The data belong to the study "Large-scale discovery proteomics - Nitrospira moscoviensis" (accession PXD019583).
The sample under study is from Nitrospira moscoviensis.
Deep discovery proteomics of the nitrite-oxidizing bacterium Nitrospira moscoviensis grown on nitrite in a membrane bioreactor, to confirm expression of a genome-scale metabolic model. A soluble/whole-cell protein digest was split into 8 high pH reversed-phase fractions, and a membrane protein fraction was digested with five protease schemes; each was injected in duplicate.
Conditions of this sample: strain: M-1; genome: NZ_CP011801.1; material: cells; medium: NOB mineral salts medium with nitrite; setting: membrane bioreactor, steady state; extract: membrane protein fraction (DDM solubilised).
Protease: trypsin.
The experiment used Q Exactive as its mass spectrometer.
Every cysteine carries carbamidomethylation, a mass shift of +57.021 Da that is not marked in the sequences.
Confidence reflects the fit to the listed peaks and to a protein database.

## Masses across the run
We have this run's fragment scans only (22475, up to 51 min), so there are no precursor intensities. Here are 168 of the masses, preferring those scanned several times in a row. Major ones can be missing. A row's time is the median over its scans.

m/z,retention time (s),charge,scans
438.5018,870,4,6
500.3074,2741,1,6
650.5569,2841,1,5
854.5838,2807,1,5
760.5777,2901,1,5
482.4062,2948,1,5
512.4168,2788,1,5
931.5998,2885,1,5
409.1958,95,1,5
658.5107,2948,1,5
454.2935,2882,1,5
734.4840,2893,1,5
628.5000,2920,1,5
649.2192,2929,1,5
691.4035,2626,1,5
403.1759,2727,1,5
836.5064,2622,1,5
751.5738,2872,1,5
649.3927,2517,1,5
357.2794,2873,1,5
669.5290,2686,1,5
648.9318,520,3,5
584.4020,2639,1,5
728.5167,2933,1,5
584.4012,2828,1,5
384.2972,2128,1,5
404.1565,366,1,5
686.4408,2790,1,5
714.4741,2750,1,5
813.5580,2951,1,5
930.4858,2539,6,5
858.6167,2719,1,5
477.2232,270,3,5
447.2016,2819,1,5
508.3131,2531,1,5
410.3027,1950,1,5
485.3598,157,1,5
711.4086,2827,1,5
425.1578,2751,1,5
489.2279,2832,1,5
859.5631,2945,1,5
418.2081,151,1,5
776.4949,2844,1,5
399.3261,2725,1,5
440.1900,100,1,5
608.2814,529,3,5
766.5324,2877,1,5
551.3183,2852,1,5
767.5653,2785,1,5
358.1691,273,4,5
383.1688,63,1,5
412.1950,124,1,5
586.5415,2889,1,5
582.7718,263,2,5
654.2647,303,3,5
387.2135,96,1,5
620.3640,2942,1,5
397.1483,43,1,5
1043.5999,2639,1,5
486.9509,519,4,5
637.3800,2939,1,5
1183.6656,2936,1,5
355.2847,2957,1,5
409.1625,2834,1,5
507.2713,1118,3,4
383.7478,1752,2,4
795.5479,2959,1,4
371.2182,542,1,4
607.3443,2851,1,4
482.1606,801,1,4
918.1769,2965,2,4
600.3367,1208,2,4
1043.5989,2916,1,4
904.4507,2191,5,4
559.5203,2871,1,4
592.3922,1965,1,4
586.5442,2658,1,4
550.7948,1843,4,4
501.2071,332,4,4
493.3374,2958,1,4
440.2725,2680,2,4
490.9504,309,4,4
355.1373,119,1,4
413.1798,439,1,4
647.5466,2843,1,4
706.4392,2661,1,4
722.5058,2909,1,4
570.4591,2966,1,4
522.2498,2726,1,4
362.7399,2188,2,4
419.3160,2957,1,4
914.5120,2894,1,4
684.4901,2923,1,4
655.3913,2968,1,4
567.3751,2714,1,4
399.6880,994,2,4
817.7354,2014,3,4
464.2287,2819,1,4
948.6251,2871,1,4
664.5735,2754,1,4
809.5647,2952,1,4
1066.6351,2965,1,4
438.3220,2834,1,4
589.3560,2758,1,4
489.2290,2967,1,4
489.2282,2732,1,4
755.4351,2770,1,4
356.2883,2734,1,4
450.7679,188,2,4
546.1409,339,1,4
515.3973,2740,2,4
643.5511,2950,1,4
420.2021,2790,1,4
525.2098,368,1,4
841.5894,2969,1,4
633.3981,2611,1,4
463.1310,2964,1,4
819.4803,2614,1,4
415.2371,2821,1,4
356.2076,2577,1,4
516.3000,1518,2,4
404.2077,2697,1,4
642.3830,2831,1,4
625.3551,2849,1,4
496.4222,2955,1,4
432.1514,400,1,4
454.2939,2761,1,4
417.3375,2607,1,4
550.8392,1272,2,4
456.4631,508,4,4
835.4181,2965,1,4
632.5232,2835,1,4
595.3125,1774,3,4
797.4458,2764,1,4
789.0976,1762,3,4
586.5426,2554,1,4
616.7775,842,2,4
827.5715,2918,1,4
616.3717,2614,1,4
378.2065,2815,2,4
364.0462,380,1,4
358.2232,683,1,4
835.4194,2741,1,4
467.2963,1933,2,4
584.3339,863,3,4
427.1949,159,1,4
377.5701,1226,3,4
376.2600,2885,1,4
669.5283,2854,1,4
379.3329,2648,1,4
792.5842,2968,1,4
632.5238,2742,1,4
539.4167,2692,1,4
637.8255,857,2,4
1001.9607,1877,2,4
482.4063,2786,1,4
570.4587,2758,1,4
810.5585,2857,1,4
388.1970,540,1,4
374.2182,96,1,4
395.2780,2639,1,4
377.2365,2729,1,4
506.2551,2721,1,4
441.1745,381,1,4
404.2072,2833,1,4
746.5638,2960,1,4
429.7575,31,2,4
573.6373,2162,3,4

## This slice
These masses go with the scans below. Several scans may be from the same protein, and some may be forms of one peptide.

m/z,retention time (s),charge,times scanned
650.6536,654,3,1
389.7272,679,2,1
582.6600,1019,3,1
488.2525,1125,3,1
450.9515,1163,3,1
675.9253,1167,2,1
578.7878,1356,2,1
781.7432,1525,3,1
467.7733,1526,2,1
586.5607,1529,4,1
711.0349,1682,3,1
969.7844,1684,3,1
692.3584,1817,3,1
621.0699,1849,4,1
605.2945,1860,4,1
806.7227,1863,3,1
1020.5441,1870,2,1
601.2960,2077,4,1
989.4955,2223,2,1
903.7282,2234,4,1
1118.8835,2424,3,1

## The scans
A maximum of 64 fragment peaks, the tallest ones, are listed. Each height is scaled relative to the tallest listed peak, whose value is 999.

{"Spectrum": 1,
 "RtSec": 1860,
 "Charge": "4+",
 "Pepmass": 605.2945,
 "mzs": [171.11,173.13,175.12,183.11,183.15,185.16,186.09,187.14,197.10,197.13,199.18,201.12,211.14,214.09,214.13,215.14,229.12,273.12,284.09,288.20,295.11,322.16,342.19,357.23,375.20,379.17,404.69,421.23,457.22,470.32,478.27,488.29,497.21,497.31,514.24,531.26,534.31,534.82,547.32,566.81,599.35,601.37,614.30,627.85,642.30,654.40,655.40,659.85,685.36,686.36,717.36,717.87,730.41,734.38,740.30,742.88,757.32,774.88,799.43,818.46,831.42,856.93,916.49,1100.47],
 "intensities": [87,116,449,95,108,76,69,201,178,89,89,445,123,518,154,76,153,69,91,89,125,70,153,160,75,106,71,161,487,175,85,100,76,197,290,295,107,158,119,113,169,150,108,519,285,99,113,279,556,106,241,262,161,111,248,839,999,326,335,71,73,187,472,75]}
Rank 1: GRQDGQDLDDWLRAEEIVM[Oxidation]R (high)
Source protein: DUF2934 domain-containing protein (NITMOv2_2963, A0A0K2GEJ1)
Assignments: 175.12 -> y1; 197.10 -> b2-NH3; 214.13 -> b2; 322.16 -> y2; 342.19 -> b3; 357.23 -> y3-CH4SO; 379.17 -> b7++; 421.23 -> y3; 457.22 -> b4; 497.21 -> b5-NH3; 514.24 -> b5; 534.31 -> y4; 534.82 -> y9-CH4SO++; 566.81 -> y9++; 599.35 -> y5-CH4SO; 614.30 -> a6; 627.85 -> y10-CH4SO++; 642.30 -> b6; 659.85 -> y10++; 685.36 -> y11-CH4SO++; 717.36 -> y11++; 717.87 -> y11++ iso1; 740.30 -> b7-NH3; 742.88 -> y12-CH4SO++; 757.32 -> b7; 774.88 -> y12++; 799.43 -> y13-CH4SO++; 831.42 -> y13++; 1100.47 -> b10

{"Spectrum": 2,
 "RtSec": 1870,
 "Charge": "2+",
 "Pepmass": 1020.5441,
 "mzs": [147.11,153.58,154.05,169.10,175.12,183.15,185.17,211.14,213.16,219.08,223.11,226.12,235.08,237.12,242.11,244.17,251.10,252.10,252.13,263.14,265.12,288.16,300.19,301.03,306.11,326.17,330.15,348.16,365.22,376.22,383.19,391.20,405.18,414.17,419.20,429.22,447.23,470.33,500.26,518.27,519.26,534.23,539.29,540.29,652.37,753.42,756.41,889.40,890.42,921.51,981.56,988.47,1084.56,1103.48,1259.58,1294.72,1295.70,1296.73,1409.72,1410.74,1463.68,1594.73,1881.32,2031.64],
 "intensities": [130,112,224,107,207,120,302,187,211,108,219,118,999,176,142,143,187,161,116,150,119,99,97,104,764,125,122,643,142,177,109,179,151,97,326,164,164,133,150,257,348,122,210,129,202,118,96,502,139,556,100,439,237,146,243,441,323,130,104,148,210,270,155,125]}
Rank 1: VISM[Oxidation]AIDPIYPATIYAGTK (high)
Source protein: Sortilin N-terminal domain-containing protein (NITMOv2_0612, A0A0K2G7W5)
Assignments: 147.11 -> y1; 185.17 -> a2; 213.16 -> b2; 300.19 -> b3; 306.11 -> internal SM[Oxidation]A; 326.17 -> internal IDP; 376.22 -> y4; 419.20 -> internal ISM[Oxidation]A; 429.22 -> b4-H2O; 447.23 -> b4; 500.26 -> b5-H2O; 518.27 -> b5; 539.29 -> y5; 652.37 -> y6; 753.42 -> y7; 921.51 -> y9; 1084.56 -> y10; 1294.72 -> y12; 1409.72 -> y13
Apparently also in the isolation window: SM[Oxidation]LVMGFGVDVPTGDTNER (2+, m/z 1020.98): 175.12 -> y1; 235.08 -> b2; 348.16 -> b3; 988.47 -> y9; 1463.68 -> y14; 1594.73 -> y15

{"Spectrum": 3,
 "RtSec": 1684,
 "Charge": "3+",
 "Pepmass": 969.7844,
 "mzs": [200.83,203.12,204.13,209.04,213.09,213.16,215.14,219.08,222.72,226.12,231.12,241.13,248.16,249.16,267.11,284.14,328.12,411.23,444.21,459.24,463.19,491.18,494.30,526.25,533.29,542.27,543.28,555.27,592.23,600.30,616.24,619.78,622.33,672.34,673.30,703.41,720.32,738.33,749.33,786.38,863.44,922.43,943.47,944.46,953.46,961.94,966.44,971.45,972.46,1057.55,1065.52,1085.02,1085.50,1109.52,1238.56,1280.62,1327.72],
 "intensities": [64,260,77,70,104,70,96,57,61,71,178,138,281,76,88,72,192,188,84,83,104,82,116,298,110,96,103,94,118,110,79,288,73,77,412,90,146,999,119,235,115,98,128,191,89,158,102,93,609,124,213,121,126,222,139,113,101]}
Rank 1: no reliable match

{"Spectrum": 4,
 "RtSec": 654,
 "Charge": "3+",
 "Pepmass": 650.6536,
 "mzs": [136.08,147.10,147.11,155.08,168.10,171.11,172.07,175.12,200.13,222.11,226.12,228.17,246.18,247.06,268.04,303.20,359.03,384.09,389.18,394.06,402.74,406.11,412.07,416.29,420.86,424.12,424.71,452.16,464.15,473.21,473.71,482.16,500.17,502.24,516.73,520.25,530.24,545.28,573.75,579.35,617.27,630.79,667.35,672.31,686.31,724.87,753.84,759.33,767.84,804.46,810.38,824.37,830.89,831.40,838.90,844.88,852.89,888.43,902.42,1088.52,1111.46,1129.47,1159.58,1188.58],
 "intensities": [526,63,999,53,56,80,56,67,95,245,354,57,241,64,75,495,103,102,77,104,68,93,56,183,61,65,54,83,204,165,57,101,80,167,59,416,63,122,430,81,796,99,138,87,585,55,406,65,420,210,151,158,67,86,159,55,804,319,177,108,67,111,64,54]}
Rank 1: GGGSSRN[Deamidated]GRDSNPQYLGVK (high)
Source protein: Large ribosomal subunit protein bL27 (rpmA, A0A0K2G8Y6)
Assignments: 136.08 -> Imm-Y; 147.11 -> y1; 171.11 -> internal LG; 172.07 -> b3; 226.12 -> internal PQ; 228.17 -> y2-H2O; 246.18 -> y2; 303.20 -> y3; 389.18 -> internal PQY; 402.74 -> y7++; 416.29 -> y4; 473.21 -> b10++; 502.24 -> b6; 516.73 -> b11++; 573.75 -> b12++; 579.35 -> y5; 617.27 -> b7; 667.35 -> y12++; 686.31 -> b14++; 724.87 -> y13++; 759.33 -> b15-NH3++; 767.84 -> b15++; 804.46 -> y7; 824.37 -> b16++; 852.89 -> b17++; 902.42 -> b18++; 1129.47 -> b12-NH3

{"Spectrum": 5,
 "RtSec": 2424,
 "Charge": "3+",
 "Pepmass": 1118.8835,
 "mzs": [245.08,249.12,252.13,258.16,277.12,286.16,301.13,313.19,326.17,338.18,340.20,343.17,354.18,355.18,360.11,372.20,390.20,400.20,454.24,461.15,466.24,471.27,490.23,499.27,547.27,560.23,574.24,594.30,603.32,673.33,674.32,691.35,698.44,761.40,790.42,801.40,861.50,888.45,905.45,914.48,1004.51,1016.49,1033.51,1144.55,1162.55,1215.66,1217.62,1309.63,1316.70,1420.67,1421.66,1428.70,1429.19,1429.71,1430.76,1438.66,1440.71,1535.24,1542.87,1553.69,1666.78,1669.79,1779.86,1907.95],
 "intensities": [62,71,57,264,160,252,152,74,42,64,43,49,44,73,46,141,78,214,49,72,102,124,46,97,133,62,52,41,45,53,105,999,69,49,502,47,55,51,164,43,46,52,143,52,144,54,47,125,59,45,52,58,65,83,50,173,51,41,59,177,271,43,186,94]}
Rank 1: VWGGVFELTDEDVKILDEFEQDVPQGAYR (high)
Source protein: Gamma-glutamylcyclotransferase (NITMOv2_1740, A0A0K2GB37)
Assignments: 245.08 -> internal DE; 249.12 -> internal FE-CO; 258.16 -> a2; 277.12 -> internal FE; 286.16 -> b2; 301.13 -> internal WGG; 338.18 -> y2; 343.17 -> b3; 354.18 -> internal PQGA; 360.11 -> internal DED; 372.20 -> a4; 390.20 -> internal FEL; 400.20 -> b4; 461.15 -> internal TDED; 466.24 -> y4; 471.27 -> a5; 499.27 -> b5; 594.30 -> y5; 674.32 -> y6-NH3; 691.35 -> y6; 790.42 -> y7; 888.45 -> b8; 905.45 -> y8; 1016.49 -> y9-NH3; 1033.51 -> y9; 1144.55 -> y10-H2O; 1162.55 -> y10; 1309.63 -> y11; 1420.67 -> y12-H2O; 1421.66 -> y12-NH3; 1428.70 -> y24++; 1438.66 -> y12; 1535.24 -> y27++; 1553.69 -> y13; 1666.78 -> y14; 1779.86 -> y15; 1907.95 -> y16

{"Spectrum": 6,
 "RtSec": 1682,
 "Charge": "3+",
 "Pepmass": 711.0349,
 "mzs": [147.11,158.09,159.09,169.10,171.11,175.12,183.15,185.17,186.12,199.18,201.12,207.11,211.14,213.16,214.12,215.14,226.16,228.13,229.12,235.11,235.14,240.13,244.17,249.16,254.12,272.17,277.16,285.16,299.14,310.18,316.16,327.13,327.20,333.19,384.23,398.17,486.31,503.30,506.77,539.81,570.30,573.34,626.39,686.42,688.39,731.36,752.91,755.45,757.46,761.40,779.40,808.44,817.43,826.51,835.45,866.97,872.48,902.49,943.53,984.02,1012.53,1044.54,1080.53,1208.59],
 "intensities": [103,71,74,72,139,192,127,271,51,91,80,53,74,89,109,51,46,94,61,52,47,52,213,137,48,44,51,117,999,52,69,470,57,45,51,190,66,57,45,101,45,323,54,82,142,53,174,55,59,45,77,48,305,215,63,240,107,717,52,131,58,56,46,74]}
Rank 1: YYAVEETEYRPLIAVTGR selected as M+1 (high)
Source protein: Uncharacterized protein (NITMOv2_1019, A0A0K2G909)
Assignments: 158.09 -> y1-NH3; 171.11 -> internal AV; 175.12 -> y1; 183.15 -> internal PL-CO; 201.12 -> internal VT; 207.11 -> internal YA-CO; 211.14 -> internal PL; 229.12 -> internal VE; 235.11 -> internal YA; 299.14 -> a2; 316.16 -> y3-NH3; 327.13 -> b2; 333.19 -> y3; 398.17 -> b3; 503.30 -> y5; 573.34 -> y10++; 688.39 -> y12++; 752.91 -> y13++; 808.44 -> y14-H2O++; 817.43 -> y14++; 826.51 -> y8; 866.97 -> y15++; 902.49 -> y16++; 984.02 -> y17++

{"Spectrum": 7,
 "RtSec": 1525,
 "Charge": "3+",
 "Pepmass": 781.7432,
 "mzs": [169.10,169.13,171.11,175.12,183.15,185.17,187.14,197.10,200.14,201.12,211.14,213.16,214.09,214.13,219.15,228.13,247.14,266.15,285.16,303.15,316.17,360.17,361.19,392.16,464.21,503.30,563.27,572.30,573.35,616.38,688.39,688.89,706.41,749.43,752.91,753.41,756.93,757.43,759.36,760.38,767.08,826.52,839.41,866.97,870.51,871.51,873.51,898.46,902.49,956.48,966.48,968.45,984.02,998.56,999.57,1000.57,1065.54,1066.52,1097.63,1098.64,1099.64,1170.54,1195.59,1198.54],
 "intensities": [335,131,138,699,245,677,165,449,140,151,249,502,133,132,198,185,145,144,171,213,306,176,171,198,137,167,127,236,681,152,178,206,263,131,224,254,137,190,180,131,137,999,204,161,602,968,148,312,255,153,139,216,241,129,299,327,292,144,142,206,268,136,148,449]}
Rank 1: GRYYAVEETEYRPLIAVTGR (high)
Source protein: Uncharacterized protein (NITMOv2_1019, A0A0K2G909)
Assignments: 175.12 -> y1; 197.10 -> b2-NH3; 214.13 -> b2; 316.17 -> y3-NH3; 360.17 -> b3-NH3; 503.30 -> y5; 573.35 -> y10++; 616.38 -> y6; 688.39 -> y12++; 688.89 -> y12++ iso1; 752.91 -> y13++; 753.41 -> y13++ iso1; 759.36 -> b12++; 826.52 -> y8; 839.41 -> b7; 866.97 -> y15++; 902.49 -> y16++; 956.48 -> b16++; 968.45 -> b8; 984.02 -> y17++; 1065.54 -> y18++; 1170.54 -> a10; 1198.54 -> b10

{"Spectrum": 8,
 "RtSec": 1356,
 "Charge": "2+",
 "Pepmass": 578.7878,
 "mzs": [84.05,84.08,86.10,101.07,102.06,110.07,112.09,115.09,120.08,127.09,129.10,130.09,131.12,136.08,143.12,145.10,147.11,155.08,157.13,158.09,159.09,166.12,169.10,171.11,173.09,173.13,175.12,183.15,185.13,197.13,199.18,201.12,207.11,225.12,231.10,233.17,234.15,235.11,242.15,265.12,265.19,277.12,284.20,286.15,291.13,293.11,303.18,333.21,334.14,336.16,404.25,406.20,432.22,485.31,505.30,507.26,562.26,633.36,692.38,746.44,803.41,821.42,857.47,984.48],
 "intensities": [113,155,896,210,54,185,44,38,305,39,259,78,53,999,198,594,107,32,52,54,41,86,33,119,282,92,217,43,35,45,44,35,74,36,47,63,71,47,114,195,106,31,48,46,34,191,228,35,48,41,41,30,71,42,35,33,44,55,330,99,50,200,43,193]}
Rank 1: TAYELFEQR (high)
Source protein: DUF2934 domain-containing protein (NITMOv2_2963, A0A0K2GEJ1)
Assignments: 84.05 -> Imm-E-H2O; 86.10 -> Imm-L/I; 101.07 -> Imm-Q; 102.06 -> Imm-E; 112.09 -> Imm-R-NH3; 120.08 -> Imm-F; 136.08 -> Imm-Y; 145.10 -> a2; 155.08 -> b2-H2O; 158.09 -> y1-NH3; 173.09 -> b2; 175.12 -> y1; 207.11 -> internal AY-CO; 235.11 -> internal AY; 265.12 -> internal YE-CO; 277.12 -> internal FE; 286.15 -> y2-NH3; 293.11 -> internal YE; 303.18 -> y2; 336.16 -> b3; 406.20 -> internal YEL; 432.22 -> y3; 562.26 -> y4-NH3; 692.38 -> y5; 803.41 -> y6-H2O; 821.42 -> y6; 984.48 -> y7

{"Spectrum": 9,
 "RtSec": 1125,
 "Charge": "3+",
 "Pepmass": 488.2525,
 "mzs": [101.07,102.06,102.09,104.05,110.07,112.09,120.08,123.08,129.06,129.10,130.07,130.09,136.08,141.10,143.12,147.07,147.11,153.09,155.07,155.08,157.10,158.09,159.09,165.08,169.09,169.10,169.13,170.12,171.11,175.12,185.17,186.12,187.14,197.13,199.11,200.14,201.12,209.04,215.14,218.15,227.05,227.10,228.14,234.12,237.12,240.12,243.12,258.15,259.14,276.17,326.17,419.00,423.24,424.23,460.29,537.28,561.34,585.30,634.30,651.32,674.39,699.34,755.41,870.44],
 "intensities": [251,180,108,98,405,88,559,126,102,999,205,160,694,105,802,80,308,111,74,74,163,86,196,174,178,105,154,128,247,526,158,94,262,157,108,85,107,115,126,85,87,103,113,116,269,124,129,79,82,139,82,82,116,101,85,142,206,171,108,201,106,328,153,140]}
Rank 1: ARIEDNLNNFTR (high)
Source protein: Bifunctional chorismate mutase/prephenate dehydratase (pheA, A0A0K2G777)
Assignments: 102.06 -> Imm-E; 112.09 -> Imm-R-NH3; 120.08 -> Imm-F; 158.09 -> y1-NH3; 175.12 -> y1; 259.14 -> y2-NH3; 276.17 -> y2; 423.24 -> y3; 537.28 -> y4; 585.30 -> b5; 634.30 -> y5-NH3; 651.32 -> y5; 699.34 -> b6

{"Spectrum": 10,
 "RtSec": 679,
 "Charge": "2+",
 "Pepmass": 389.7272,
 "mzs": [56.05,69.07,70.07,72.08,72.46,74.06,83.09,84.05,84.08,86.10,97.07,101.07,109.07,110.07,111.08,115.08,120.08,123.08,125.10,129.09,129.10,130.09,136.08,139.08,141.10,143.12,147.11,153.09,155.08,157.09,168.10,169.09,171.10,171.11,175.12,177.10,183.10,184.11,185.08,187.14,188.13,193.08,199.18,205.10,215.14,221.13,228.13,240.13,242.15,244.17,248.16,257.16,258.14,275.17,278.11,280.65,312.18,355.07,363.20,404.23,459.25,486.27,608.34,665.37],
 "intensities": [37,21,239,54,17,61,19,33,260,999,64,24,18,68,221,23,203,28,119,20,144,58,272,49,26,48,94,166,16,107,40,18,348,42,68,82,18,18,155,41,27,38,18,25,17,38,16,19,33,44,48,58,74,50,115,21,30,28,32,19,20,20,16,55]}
Rank 1: LGGYLQK (high)
Source protein: Type II secretion system core protein G (gspG, A0A0K2GCE2)
Assignments: 84.05 -> Imm-Q-NH3; 84.08 -> Imm-K-NH3; 86.10 -> Imm-L/I; 101.07 -> Imm-Q; 129.10 -> y1-H2O; 130.09 -> y1-NH3; 136.08 -> Imm-Y; 143.12 -> a2; 147.11 -> y1; 171.11 -> b2; 228.13 -> b3; 257.16 -> y2-H2O; 258.14 -> y2-NH3; 275.17 -> y2; 278.11 -> internal GGY; 486.27 -> b5-H2O; 608.34 -> y5; 665.37 -> y6

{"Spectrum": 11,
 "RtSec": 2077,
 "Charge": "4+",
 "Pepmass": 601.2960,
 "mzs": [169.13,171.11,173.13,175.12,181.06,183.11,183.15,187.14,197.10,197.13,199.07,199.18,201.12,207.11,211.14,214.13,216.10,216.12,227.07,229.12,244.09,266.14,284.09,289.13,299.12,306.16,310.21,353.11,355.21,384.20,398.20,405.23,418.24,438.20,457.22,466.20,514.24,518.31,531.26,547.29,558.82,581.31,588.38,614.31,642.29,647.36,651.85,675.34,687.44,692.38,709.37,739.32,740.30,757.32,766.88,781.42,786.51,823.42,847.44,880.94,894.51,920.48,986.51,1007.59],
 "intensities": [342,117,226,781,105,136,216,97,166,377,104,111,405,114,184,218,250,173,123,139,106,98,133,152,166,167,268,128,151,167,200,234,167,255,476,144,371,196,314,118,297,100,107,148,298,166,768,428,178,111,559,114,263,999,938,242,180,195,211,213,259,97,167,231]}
Compared with scan 1, the neutral mass is about 15.99 Da lighter. The peaks in common include scan 1's b2, b4, b5, b6, b7 and y1. Moved by the same mass, divided by the ion's charge: that scan's y2 to 306.16, y3 to 405.23, y4 to 518.31, y9++ to 558.82, y10++ to 651.85.
Rank 1: GRQDGQDLDDWLRAEEIVMR (high)
Source protein: DUF2934 domain-containing protein (NITMOv2_2963, A0A0K2GEJ1)
Assignments: 175.12 -> y1; 197.10 -> b2-NH3; 201.12 -> internal DL-CO; 214.13 -> b2; 216.10 -> internal QD-CO; 229.12 -> internal DL; 244.09 -> internal QD; 289.13 -> y2-NH3; 306.16 -> y2; 405.23 -> y3; 457.22 -> b4; 514.24 -> b5; 518.31 -> y4; 558.82 -> y9++; 642.29 -> b6; 647.36 -> y5; 651.85 -> y10++; 709.37 -> y11++; 740.30 -> b7-NH3; 757.32 -> b7; 766.88 -> y12++; 823.42 -> y13++; 847.44 -> y7; 880.94 -> y14++; 986.51 -> y8-NH3

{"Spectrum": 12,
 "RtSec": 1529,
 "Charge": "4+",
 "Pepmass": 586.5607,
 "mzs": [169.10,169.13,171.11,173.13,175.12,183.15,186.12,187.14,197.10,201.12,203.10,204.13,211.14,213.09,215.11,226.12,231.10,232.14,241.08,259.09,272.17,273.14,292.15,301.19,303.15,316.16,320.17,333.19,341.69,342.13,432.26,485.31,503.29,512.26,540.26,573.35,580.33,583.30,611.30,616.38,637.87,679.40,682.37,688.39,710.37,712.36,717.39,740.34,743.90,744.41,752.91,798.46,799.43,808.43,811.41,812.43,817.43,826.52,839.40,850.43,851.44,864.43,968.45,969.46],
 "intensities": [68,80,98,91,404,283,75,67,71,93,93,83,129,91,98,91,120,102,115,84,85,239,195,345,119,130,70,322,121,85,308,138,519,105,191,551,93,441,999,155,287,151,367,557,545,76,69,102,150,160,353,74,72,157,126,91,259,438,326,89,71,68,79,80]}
The same neutral mass as scan 7, at another charge and at about the same time. The peaks in common include scan 7's b8, y1, y5, y6, y8, y10++, y12++ and y13++.
Rank 1: GRYYAVEETEYRPLIAVTGR (high)
Source protein: Uncharacterized protein (NITMOv2_1019, A0A0K2G909)
Assignments: 171.11 -> internal AV; 173.13 -> internal VT-CO; 175.12 -> y1; 183.15 -> internal PL-CO; 197.10 -> b2-NH3; 201.12 -> internal VT; 203.10 -> internal ET-CO; 211.14 -> internal PL; 213.09 -> internal ET-H2O; 215.11 -> y2-NH3; 231.10 -> internal ET; 232.14 -> y2; 241.08 -> internal EE-H2O; 259.09 -> internal EE; 316.16 -> y3-NH3; 320.17 -> internal RY; 333.19 -> y3; 432.26 -> y4; 503.29 -> y5; 512.26 -> a4; 540.26 -> b4; 573.35 -> y10++; 583.30 -> a5; 611.30 -> b5; 616.38 -> y6; 637.87 -> y11++; 682.37 -> a6; 688.39 -> y12++; 710.37 -> b6; 743.90 -> y13-H2O++; 744.41 -> y13-NH3++; 752.91 -> y13++; 808.43 -> y14-H2O++; 811.41 -> a7; 817.43 -> y14++; 826.52 -> y8; 839.40 -> b7; 864.43 -> b14++; 968.45 -> b8; 969.46 -> b8 iso1

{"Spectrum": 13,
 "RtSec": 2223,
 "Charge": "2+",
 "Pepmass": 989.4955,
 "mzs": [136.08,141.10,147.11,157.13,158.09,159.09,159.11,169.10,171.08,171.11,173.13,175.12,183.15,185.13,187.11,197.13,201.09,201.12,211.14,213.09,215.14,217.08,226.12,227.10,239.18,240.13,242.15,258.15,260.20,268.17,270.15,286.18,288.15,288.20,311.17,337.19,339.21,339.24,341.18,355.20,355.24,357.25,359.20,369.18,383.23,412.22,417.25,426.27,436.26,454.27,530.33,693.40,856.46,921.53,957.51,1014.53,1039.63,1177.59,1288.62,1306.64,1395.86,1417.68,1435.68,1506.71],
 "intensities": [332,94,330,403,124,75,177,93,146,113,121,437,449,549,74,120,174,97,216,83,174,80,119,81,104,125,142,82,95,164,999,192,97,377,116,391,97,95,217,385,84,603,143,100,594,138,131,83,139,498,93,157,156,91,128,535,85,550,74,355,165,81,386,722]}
Rank 1: ALTSVAEEYGTYYLELR (high)
Source protein: Transglycosylase SLT domain-containing protein (NITMOv2_0412, A0A0K2G7B5)
Assignments: 136.08 -> Imm-Y; 157.13 -> a2; 158.09 -> y1-NH3; 159.11 -> internal SV-CO; 169.10 -> internal SV-H2O; 171.11 -> internal VA; 175.12 -> y1; 185.13 -> b2; 187.11 -> internal SV; 197.13 -> internal LT-H2O; 201.09 -> internal AE; 215.14 -> internal LT; 240.13 -> internal SVA-H2O; 258.15 -> internal SVA; 268.17 -> b3-H2O; 270.15 -> internal TSV-H2O; 286.18 -> b3; 288.15 -> internal TSV; 288.20 -> y2; 355.20 -> b4-H2O; 359.20 -> internal TSVA; 417.25 -> y3; 454.27 -> b5-H2O; 530.33 -> y4; 693.40 -> y5; 856.46 -> y6; 957.51 -> y7; 1014.53 -> y8; 1177.59 -> y9; 1288.62 -> y10-H2O; 1306.64 -> y10; 1417.68 -> y11-H2O; 1435.68 -> y11; 1506.71 -> y12

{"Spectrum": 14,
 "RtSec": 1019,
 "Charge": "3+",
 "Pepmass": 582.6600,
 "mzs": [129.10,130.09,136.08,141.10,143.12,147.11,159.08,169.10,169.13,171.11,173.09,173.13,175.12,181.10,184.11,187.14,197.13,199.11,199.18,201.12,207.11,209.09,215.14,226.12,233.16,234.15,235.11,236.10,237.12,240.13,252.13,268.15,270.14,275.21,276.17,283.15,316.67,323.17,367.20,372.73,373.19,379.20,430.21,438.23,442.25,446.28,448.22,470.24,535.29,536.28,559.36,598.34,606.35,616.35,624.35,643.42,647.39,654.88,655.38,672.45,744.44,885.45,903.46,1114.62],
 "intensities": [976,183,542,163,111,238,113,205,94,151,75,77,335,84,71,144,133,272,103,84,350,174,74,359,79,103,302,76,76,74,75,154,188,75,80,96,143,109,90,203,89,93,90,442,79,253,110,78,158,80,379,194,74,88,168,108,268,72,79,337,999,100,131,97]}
Rank 1: TPAPAPPPSSVPPQFKK (fairly high); or PTAPAPPPSSVPPQFKK (very low)
Source protein: Outer membrane lipoprotein, Slp family (NITMOv2_2658, A0A0K2GDN9)
Assignments for the leading candidate: 129.10 -> y1-H2O; 130.09 -> y1-NH3; 147.11 -> y1; 171.11 -> a2; 181.10 -> b2-H2O; 199.11 -> b2; 240.13 -> internal APA; 252.13 -> b3-H2O; 270.14 -> b3; 275.21 -> y2; 323.17 -> internal PPQ; 367.20 -> b4; 372.73 -> y6++; 373.19 -> internal PQF; 379.20 -> internal PPPS; 438.23 -> b5; 470.24 -> internal PPQF; 535.29 -> b6; 598.34 -> internal PPQFK; 606.35 -> y11++; 647.39 -> y5; 654.88 -> y12++; 655.38 -> y12++ iso1; 744.44 -> y6; 885.45 -> b10-H2O; 903.46 -> b10; 1114.62 -> y10

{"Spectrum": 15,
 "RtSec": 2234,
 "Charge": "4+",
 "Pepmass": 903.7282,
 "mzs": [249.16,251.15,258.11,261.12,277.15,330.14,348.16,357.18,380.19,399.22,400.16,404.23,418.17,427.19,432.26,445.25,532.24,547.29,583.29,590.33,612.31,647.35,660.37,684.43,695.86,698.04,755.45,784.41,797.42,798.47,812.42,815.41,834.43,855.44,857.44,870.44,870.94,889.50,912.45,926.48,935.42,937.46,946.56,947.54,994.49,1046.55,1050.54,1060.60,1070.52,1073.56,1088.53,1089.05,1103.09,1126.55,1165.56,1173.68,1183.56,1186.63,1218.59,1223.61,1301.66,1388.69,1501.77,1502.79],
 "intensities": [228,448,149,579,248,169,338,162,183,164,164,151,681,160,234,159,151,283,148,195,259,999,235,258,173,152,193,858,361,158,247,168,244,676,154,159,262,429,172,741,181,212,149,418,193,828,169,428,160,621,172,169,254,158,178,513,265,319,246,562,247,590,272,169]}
Rank 1: SAHQTGQNLLDQIIPPHIQERVDESVAFAQLR selected as M+1 (very low)
Source protein: Outer membrane lipoprotein, Slp family (NITMOv2_2658, A0A0K2GDN9), if the peptide is right
Assignments: 583.29 -> b11++; 698.04 -> b19+++; 815.41 -> y14-H2O++; 857.44 -> b16++; 937.46 -> b9; 1046.55 -> b19++; 1050.54 -> b10; 1103.09 -> y19++; 1165.56 -> b11; 1388.69 -> b13-H2O; 1501.77 -> b14-H2O; 1502.79 -> b14-NH3

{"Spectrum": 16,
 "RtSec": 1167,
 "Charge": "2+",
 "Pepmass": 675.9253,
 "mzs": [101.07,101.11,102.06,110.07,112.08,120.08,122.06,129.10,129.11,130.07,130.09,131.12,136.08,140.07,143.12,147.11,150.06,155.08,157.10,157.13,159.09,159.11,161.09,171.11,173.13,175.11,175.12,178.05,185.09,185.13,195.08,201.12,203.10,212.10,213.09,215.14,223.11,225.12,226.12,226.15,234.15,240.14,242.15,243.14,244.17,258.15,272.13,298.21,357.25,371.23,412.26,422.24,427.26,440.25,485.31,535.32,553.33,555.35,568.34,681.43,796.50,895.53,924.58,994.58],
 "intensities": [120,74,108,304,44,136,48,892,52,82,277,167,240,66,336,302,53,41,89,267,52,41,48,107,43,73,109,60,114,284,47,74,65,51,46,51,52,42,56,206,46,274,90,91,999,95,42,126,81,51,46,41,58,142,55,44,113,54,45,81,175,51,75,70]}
Rank 1: ALIEKPSVGVIPK (high)
Source protein: Type II secretion system core protein G (gspG, A0A0K2GCE2)
Assignments: 101.11 -> Imm-K; 102.06 -> Imm-E; 129.10 -> y1-H2O; 130.09 -> y1-NH3; 147.11 -> y1; 157.13 -> a2; 185.13 -> b2; 226.15 -> y2-H2O; 244.17 -> y2; 298.21 -> b3; 357.25 -> y3; 371.23 -> internal IEK; 412.26 -> internal KPSV; 427.26 -> b4; 440.25 -> internal PSVGV; 553.33 -> internal PSVGVI; 555.35 -> b5; 681.43 -> y7-H2O; 796.50 -> y8; 895.53 -> b9

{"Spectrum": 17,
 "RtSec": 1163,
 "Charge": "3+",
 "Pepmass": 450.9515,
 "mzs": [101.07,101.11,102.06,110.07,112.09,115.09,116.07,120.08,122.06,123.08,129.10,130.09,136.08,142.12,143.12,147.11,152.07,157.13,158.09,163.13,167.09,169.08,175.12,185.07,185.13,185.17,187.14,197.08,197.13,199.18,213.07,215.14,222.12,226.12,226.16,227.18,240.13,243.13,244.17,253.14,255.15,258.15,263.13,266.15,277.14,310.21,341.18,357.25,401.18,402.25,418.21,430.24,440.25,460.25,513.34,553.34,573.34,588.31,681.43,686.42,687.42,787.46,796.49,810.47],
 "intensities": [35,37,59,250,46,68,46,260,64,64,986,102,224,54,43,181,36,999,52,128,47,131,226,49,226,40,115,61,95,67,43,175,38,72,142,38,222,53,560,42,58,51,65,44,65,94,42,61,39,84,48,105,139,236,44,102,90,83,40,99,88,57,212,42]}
Same neutral mass as scan 16, in a different charge state and at about the same time. Recurring here: scan 16's b2, y1, y2, y3 and y8.
Rank 1: ALIEKPSVGVIPK (high)
Source protein: Type II secretion system core protein G (gspG, A0A0K2GCE2)
Assignments: 101.11 -> Imm-K; 102.06 -> Imm-E; 129.10 -> y1-H2O; 130.09 -> y1-NH3; 147.11 -> y1; 157.13 -> a2; 185.13 -> b2; 226.16 -> y2-H2O; 244.17 -> y2; 310.21 -> internal VIP; 341.18 -> internal PSVG; 357.25 -> y3; 440.25 -> internal PSVGV; 513.34 -> y5; 553.34 -> internal PSVGVI; 681.43 -> y7-H2O; 796.49 -> y8

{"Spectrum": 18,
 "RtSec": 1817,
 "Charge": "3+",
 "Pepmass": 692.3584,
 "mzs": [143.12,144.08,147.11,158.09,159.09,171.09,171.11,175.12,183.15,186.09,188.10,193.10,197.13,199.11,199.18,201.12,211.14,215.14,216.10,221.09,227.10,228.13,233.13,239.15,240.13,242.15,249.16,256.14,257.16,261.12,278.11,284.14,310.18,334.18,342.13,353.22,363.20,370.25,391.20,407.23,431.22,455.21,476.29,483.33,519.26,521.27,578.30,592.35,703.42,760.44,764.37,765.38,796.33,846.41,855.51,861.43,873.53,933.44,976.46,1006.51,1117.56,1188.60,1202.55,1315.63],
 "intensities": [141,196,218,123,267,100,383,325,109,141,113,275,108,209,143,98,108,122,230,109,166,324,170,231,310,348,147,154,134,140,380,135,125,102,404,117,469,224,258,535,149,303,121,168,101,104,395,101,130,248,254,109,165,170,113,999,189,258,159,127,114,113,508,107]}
Relative to scan 10, the neutral mass is about 1296.61 Da heavier. The peaks in common include scan 10's b2, b3 and y1.
Rank 1: LGGYLQKLPEDPWGNPYK (high)
Source protein: Type II secretion system core protein G (gspG, A0A0K2GCE2)
Assignments: 143.12 -> a2; 147.11 -> y1; 159.09 -> Imm-W; 171.11 -> b2; 183.15 -> internal LP-CO; 193.10 -> internal GY-CO; 199.11 -> internal PE-CO; 211.14 -> internal LP; 221.09 -> internal GY; 227.10 -> internal PE; 228.13 -> b3; 233.13 -> internal PY-CO; 242.15 -> internal LQ; 256.14 -> internal PW-CO; 257.16 -> internal QK; 261.12 -> internal PY; 278.11 -> internal GGY; 284.14 -> internal PW; 310.18 -> y2; 334.18 -> internal GYL; 342.13 -> internal PED; 363.20 -> a4; 370.25 -> internal LQK; 391.20 -> b4; 407.23 -> y3; 431.22 -> y7++; 455.21 -> internal PWGN; 483.33 -> internal LQKL; 521.27 -> y4; 578.30 -> y5; 760.44 -> b7; 764.37 -> y6; 855.51 -> b8-H2O; 861.43 -> y7; 873.53 -> b8; 976.46 -> y8; 1202.55 -> y10; 1315.63 -> y11

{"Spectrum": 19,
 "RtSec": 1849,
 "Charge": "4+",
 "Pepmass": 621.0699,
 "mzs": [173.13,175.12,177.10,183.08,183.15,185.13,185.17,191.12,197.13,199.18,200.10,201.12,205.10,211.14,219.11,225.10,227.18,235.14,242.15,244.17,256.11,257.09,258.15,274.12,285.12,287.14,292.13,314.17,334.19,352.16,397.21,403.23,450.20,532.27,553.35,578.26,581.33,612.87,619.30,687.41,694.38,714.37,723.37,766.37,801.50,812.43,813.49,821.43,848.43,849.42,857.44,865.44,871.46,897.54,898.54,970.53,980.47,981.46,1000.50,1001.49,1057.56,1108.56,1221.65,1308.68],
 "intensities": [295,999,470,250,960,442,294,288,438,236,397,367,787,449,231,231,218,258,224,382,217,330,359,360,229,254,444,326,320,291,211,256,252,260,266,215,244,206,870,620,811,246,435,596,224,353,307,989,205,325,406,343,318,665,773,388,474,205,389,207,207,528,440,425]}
Rank 1: FGSSAQYVPVHSIKDVFSEVER (high)
Source protein: Bifunctional chorismate mutase/prephenate dehydratase (pheA, A0A0K2G777)
Assignments: 173.13 -> internal SI-CO; 175.12 -> y1; 177.10 -> a2; 197.13 -> internal VP; 200.10 -> internal AQ; 201.12 -> internal SI; 205.10 -> b2; 225.10 -> internal HS; 274.12 -> b3-H2O; 287.14 -> y2-NH3; 292.13 -> b3; 334.19 -> internal PVH; 403.23 -> y3; 450.20 -> b5; 532.27 -> y4; 578.26 -> b6; 619.30 -> y5; 714.37 -> y12-H2O++; 723.37 -> y12++; 766.37 -> y6; 812.43 -> y14-H2O++; 821.43 -> y14++; 865.44 -> y7; 980.47 -> y8; 1108.56 -> y9; 1221.65 -> y10; 1308.68 -> y11

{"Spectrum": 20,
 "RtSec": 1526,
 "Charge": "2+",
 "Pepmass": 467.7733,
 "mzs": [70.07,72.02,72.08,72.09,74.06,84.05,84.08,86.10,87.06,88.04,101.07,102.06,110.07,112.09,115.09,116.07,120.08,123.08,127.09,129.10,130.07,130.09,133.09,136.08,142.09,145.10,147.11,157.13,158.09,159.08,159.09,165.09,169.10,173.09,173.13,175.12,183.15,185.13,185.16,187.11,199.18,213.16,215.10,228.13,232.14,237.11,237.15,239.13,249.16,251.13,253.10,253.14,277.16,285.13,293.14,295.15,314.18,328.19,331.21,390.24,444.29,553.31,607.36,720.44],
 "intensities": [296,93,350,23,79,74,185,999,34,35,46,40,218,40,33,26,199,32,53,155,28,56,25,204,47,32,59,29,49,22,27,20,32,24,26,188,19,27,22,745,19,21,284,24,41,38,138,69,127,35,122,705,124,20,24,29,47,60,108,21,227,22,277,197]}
Rank 1: DVLYIVGR (high)
Source protein: Sortilin N-terminal domain-containing protein (NITMOv2_0612, A0A0K2G7W5)
Assignments: 72.08 -> Imm-V; 86.10 -> Imm-L/I; 88.04 -> a1; 112.09 -> Imm-R-NH3; 136.08 -> Imm-Y; 158.09 -> y1-NH3; 175.12 -> y1; 185.16 -> internal VL-CO; 187.11 -> a2; 213.16 -> internal VL; 215.10 -> b2; 232.14 -> y2; 249.16 -> internal LY-CO; 277.16 -> internal LY; 314.18 -> y3-NH3; 328.19 -> b3; 331.21 -> y3; 390.24 -> internal LYI; 444.29 -> y4; 607.36 -> y5; 720.44 -> y6

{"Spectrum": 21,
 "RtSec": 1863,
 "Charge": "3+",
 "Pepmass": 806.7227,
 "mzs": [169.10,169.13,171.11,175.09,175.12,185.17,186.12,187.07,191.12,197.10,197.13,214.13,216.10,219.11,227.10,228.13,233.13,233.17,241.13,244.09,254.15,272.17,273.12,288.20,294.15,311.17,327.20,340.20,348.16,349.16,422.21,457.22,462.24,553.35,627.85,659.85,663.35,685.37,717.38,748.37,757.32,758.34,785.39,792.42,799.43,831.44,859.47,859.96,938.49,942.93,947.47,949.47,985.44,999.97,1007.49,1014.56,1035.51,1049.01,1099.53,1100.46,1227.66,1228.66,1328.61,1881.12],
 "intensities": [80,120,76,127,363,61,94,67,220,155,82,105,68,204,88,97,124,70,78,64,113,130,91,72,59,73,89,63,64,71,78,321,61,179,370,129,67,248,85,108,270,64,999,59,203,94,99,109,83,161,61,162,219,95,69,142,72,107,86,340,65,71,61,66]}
The same neutral mass as scan 1, at another charge and at about the same time. The peaks in common include scan 1's b2, b4, b7, b10, y1 and y10++.
Rank 1: GRQDGQDLDDWLRAEEIVM[Oxidation]R (fairly high)
Source protein: DUF2934 domain-containing protein (NITMOv2_2963, A0A0K2GEJ1)
Assignments: 175.12 -> y1; 197.10 -> b2-NH3; 214.13 -> b2; 457.22 -> b4; 627.85 -> y10-CH4SO++; 659.85 -> y10++; 663.35 -> y5; 757.32 -> b7; 785.39 -> p-CH4SO+++; 942.93 -> b16++; 985.44 -> b9; 1049.01 -> b18++; 1100.46 -> b10

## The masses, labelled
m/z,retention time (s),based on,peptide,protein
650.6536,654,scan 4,GGGSSRN[Deamidated]GRDSNPQYLGVK,rpmA
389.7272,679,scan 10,LGGYLQK,gspG
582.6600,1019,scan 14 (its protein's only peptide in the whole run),TPAPAPPPSSVPPQFKK,"Outer membrane lipoprotein, Slp family (A0A0K2GDN9) (rests on one peptide)"
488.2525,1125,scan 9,ARIEDNLNNFTR,pheA
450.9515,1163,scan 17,ALIEKPSVGVIPK,gspG
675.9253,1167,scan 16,ALIEKPSVGVIPK,gspG
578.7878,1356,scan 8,TAYELFEQR,DUF2934 domain-containing protein (A0A0K2GEJ1)
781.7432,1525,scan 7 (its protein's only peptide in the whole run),GRYYAVEETEYRPLIAVTGR,Uncharacterized protein (A0A0K2G909) (rests on one peptide)
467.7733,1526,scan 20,DVLYIVGR,Sortilin N-terminal domain-containing protein (A0A0K2G7W5)
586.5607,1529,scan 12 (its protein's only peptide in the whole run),GRYYAVEETEYRPLIAVTGR,Uncharacterized protein (A0A0K2G909) (rests on one peptide)
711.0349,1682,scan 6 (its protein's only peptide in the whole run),YYAVEETEYRPLIAVTGR selected as M+1,Uncharacterized protein (A0A0K2G909) (rests on one peptide)
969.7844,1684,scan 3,no label,-
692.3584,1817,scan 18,LGGYLQKLPEDPWGNPYK,gspG
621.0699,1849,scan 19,FGSSAQYVPVHSIKDVFSEVER,pheA
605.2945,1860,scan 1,GRQDGQDLDDWLRAEEIVM[Oxidation]R,DUF2934 domain-containing protein (A0A0K2GEJ1)
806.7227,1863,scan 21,GRQDGQDLDDWLRAEEIVM[Oxidation]R,DUF2934 domain-containing protein (A0A0K2GEJ1)
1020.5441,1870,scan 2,VISM[Oxidation]AIDPIYPATIYAGTK,Sortilin N-terminal domain-containing protein (A0A0K2G7W5)
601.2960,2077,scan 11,GRQDGQDLDDWLRAEEIVMR,DUF2934 domain-containing protein (A0A0K2GEJ1)
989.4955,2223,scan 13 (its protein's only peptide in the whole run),ALTSVAEEYGTYYLELR,Transglycosylase SLT domain-containing protein (A0A0K2G7B5) (rests on one peptide)
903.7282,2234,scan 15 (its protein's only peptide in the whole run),SAHQTGQNLLDQIIPPHIQERVDESVAFAQLR selected as M+1 (only a guess),"Outer membrane lipoprotein, Slp family (A0A0K2GDN9), if the peptide is right (rests on one peptide)"
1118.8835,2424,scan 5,VWGGVFELTDEDVKILDEFEQDVPQGAYR,Gamma-glutamylcyclotransferase (A0A0K2GB37)

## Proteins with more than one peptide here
- Scans 1, 8, 11 and 21: 2 peptides of DUF2934 domain-containing protein (NITMOv2_2963, A0A0K2GEJ1). These scans cover residues 40-68 of its 75 residues.
- Scans 2 and 20: 2 peptides of Sortilin N-terminal domain-containing protein (NITMOv2_0612, A0A0K2G7W5). These scans cover residues 66-84 and 264-271 of its 338 residues.
- Scans 6, 7 and 12: 2 peptides of Uncharacterized protein (NITMOv2_1019, A0A0K2G909). These scans cover residues 148-167 of its 298 residues.
- Scans 9 and 19: 2 peptides of Bifunctional chorismate mutase/prephenate dehydratase (pheA, A0A0K2G777). These scans cover residues 110-131 and 249-260 of its 358 residues.
- Scans 10, 16, 17 and 18: 3 peptides of Type II secretion system core protein G (gspG, A0A0K2GCE2). These scans cover residues 107-119 and 123-140 of its 178 residues.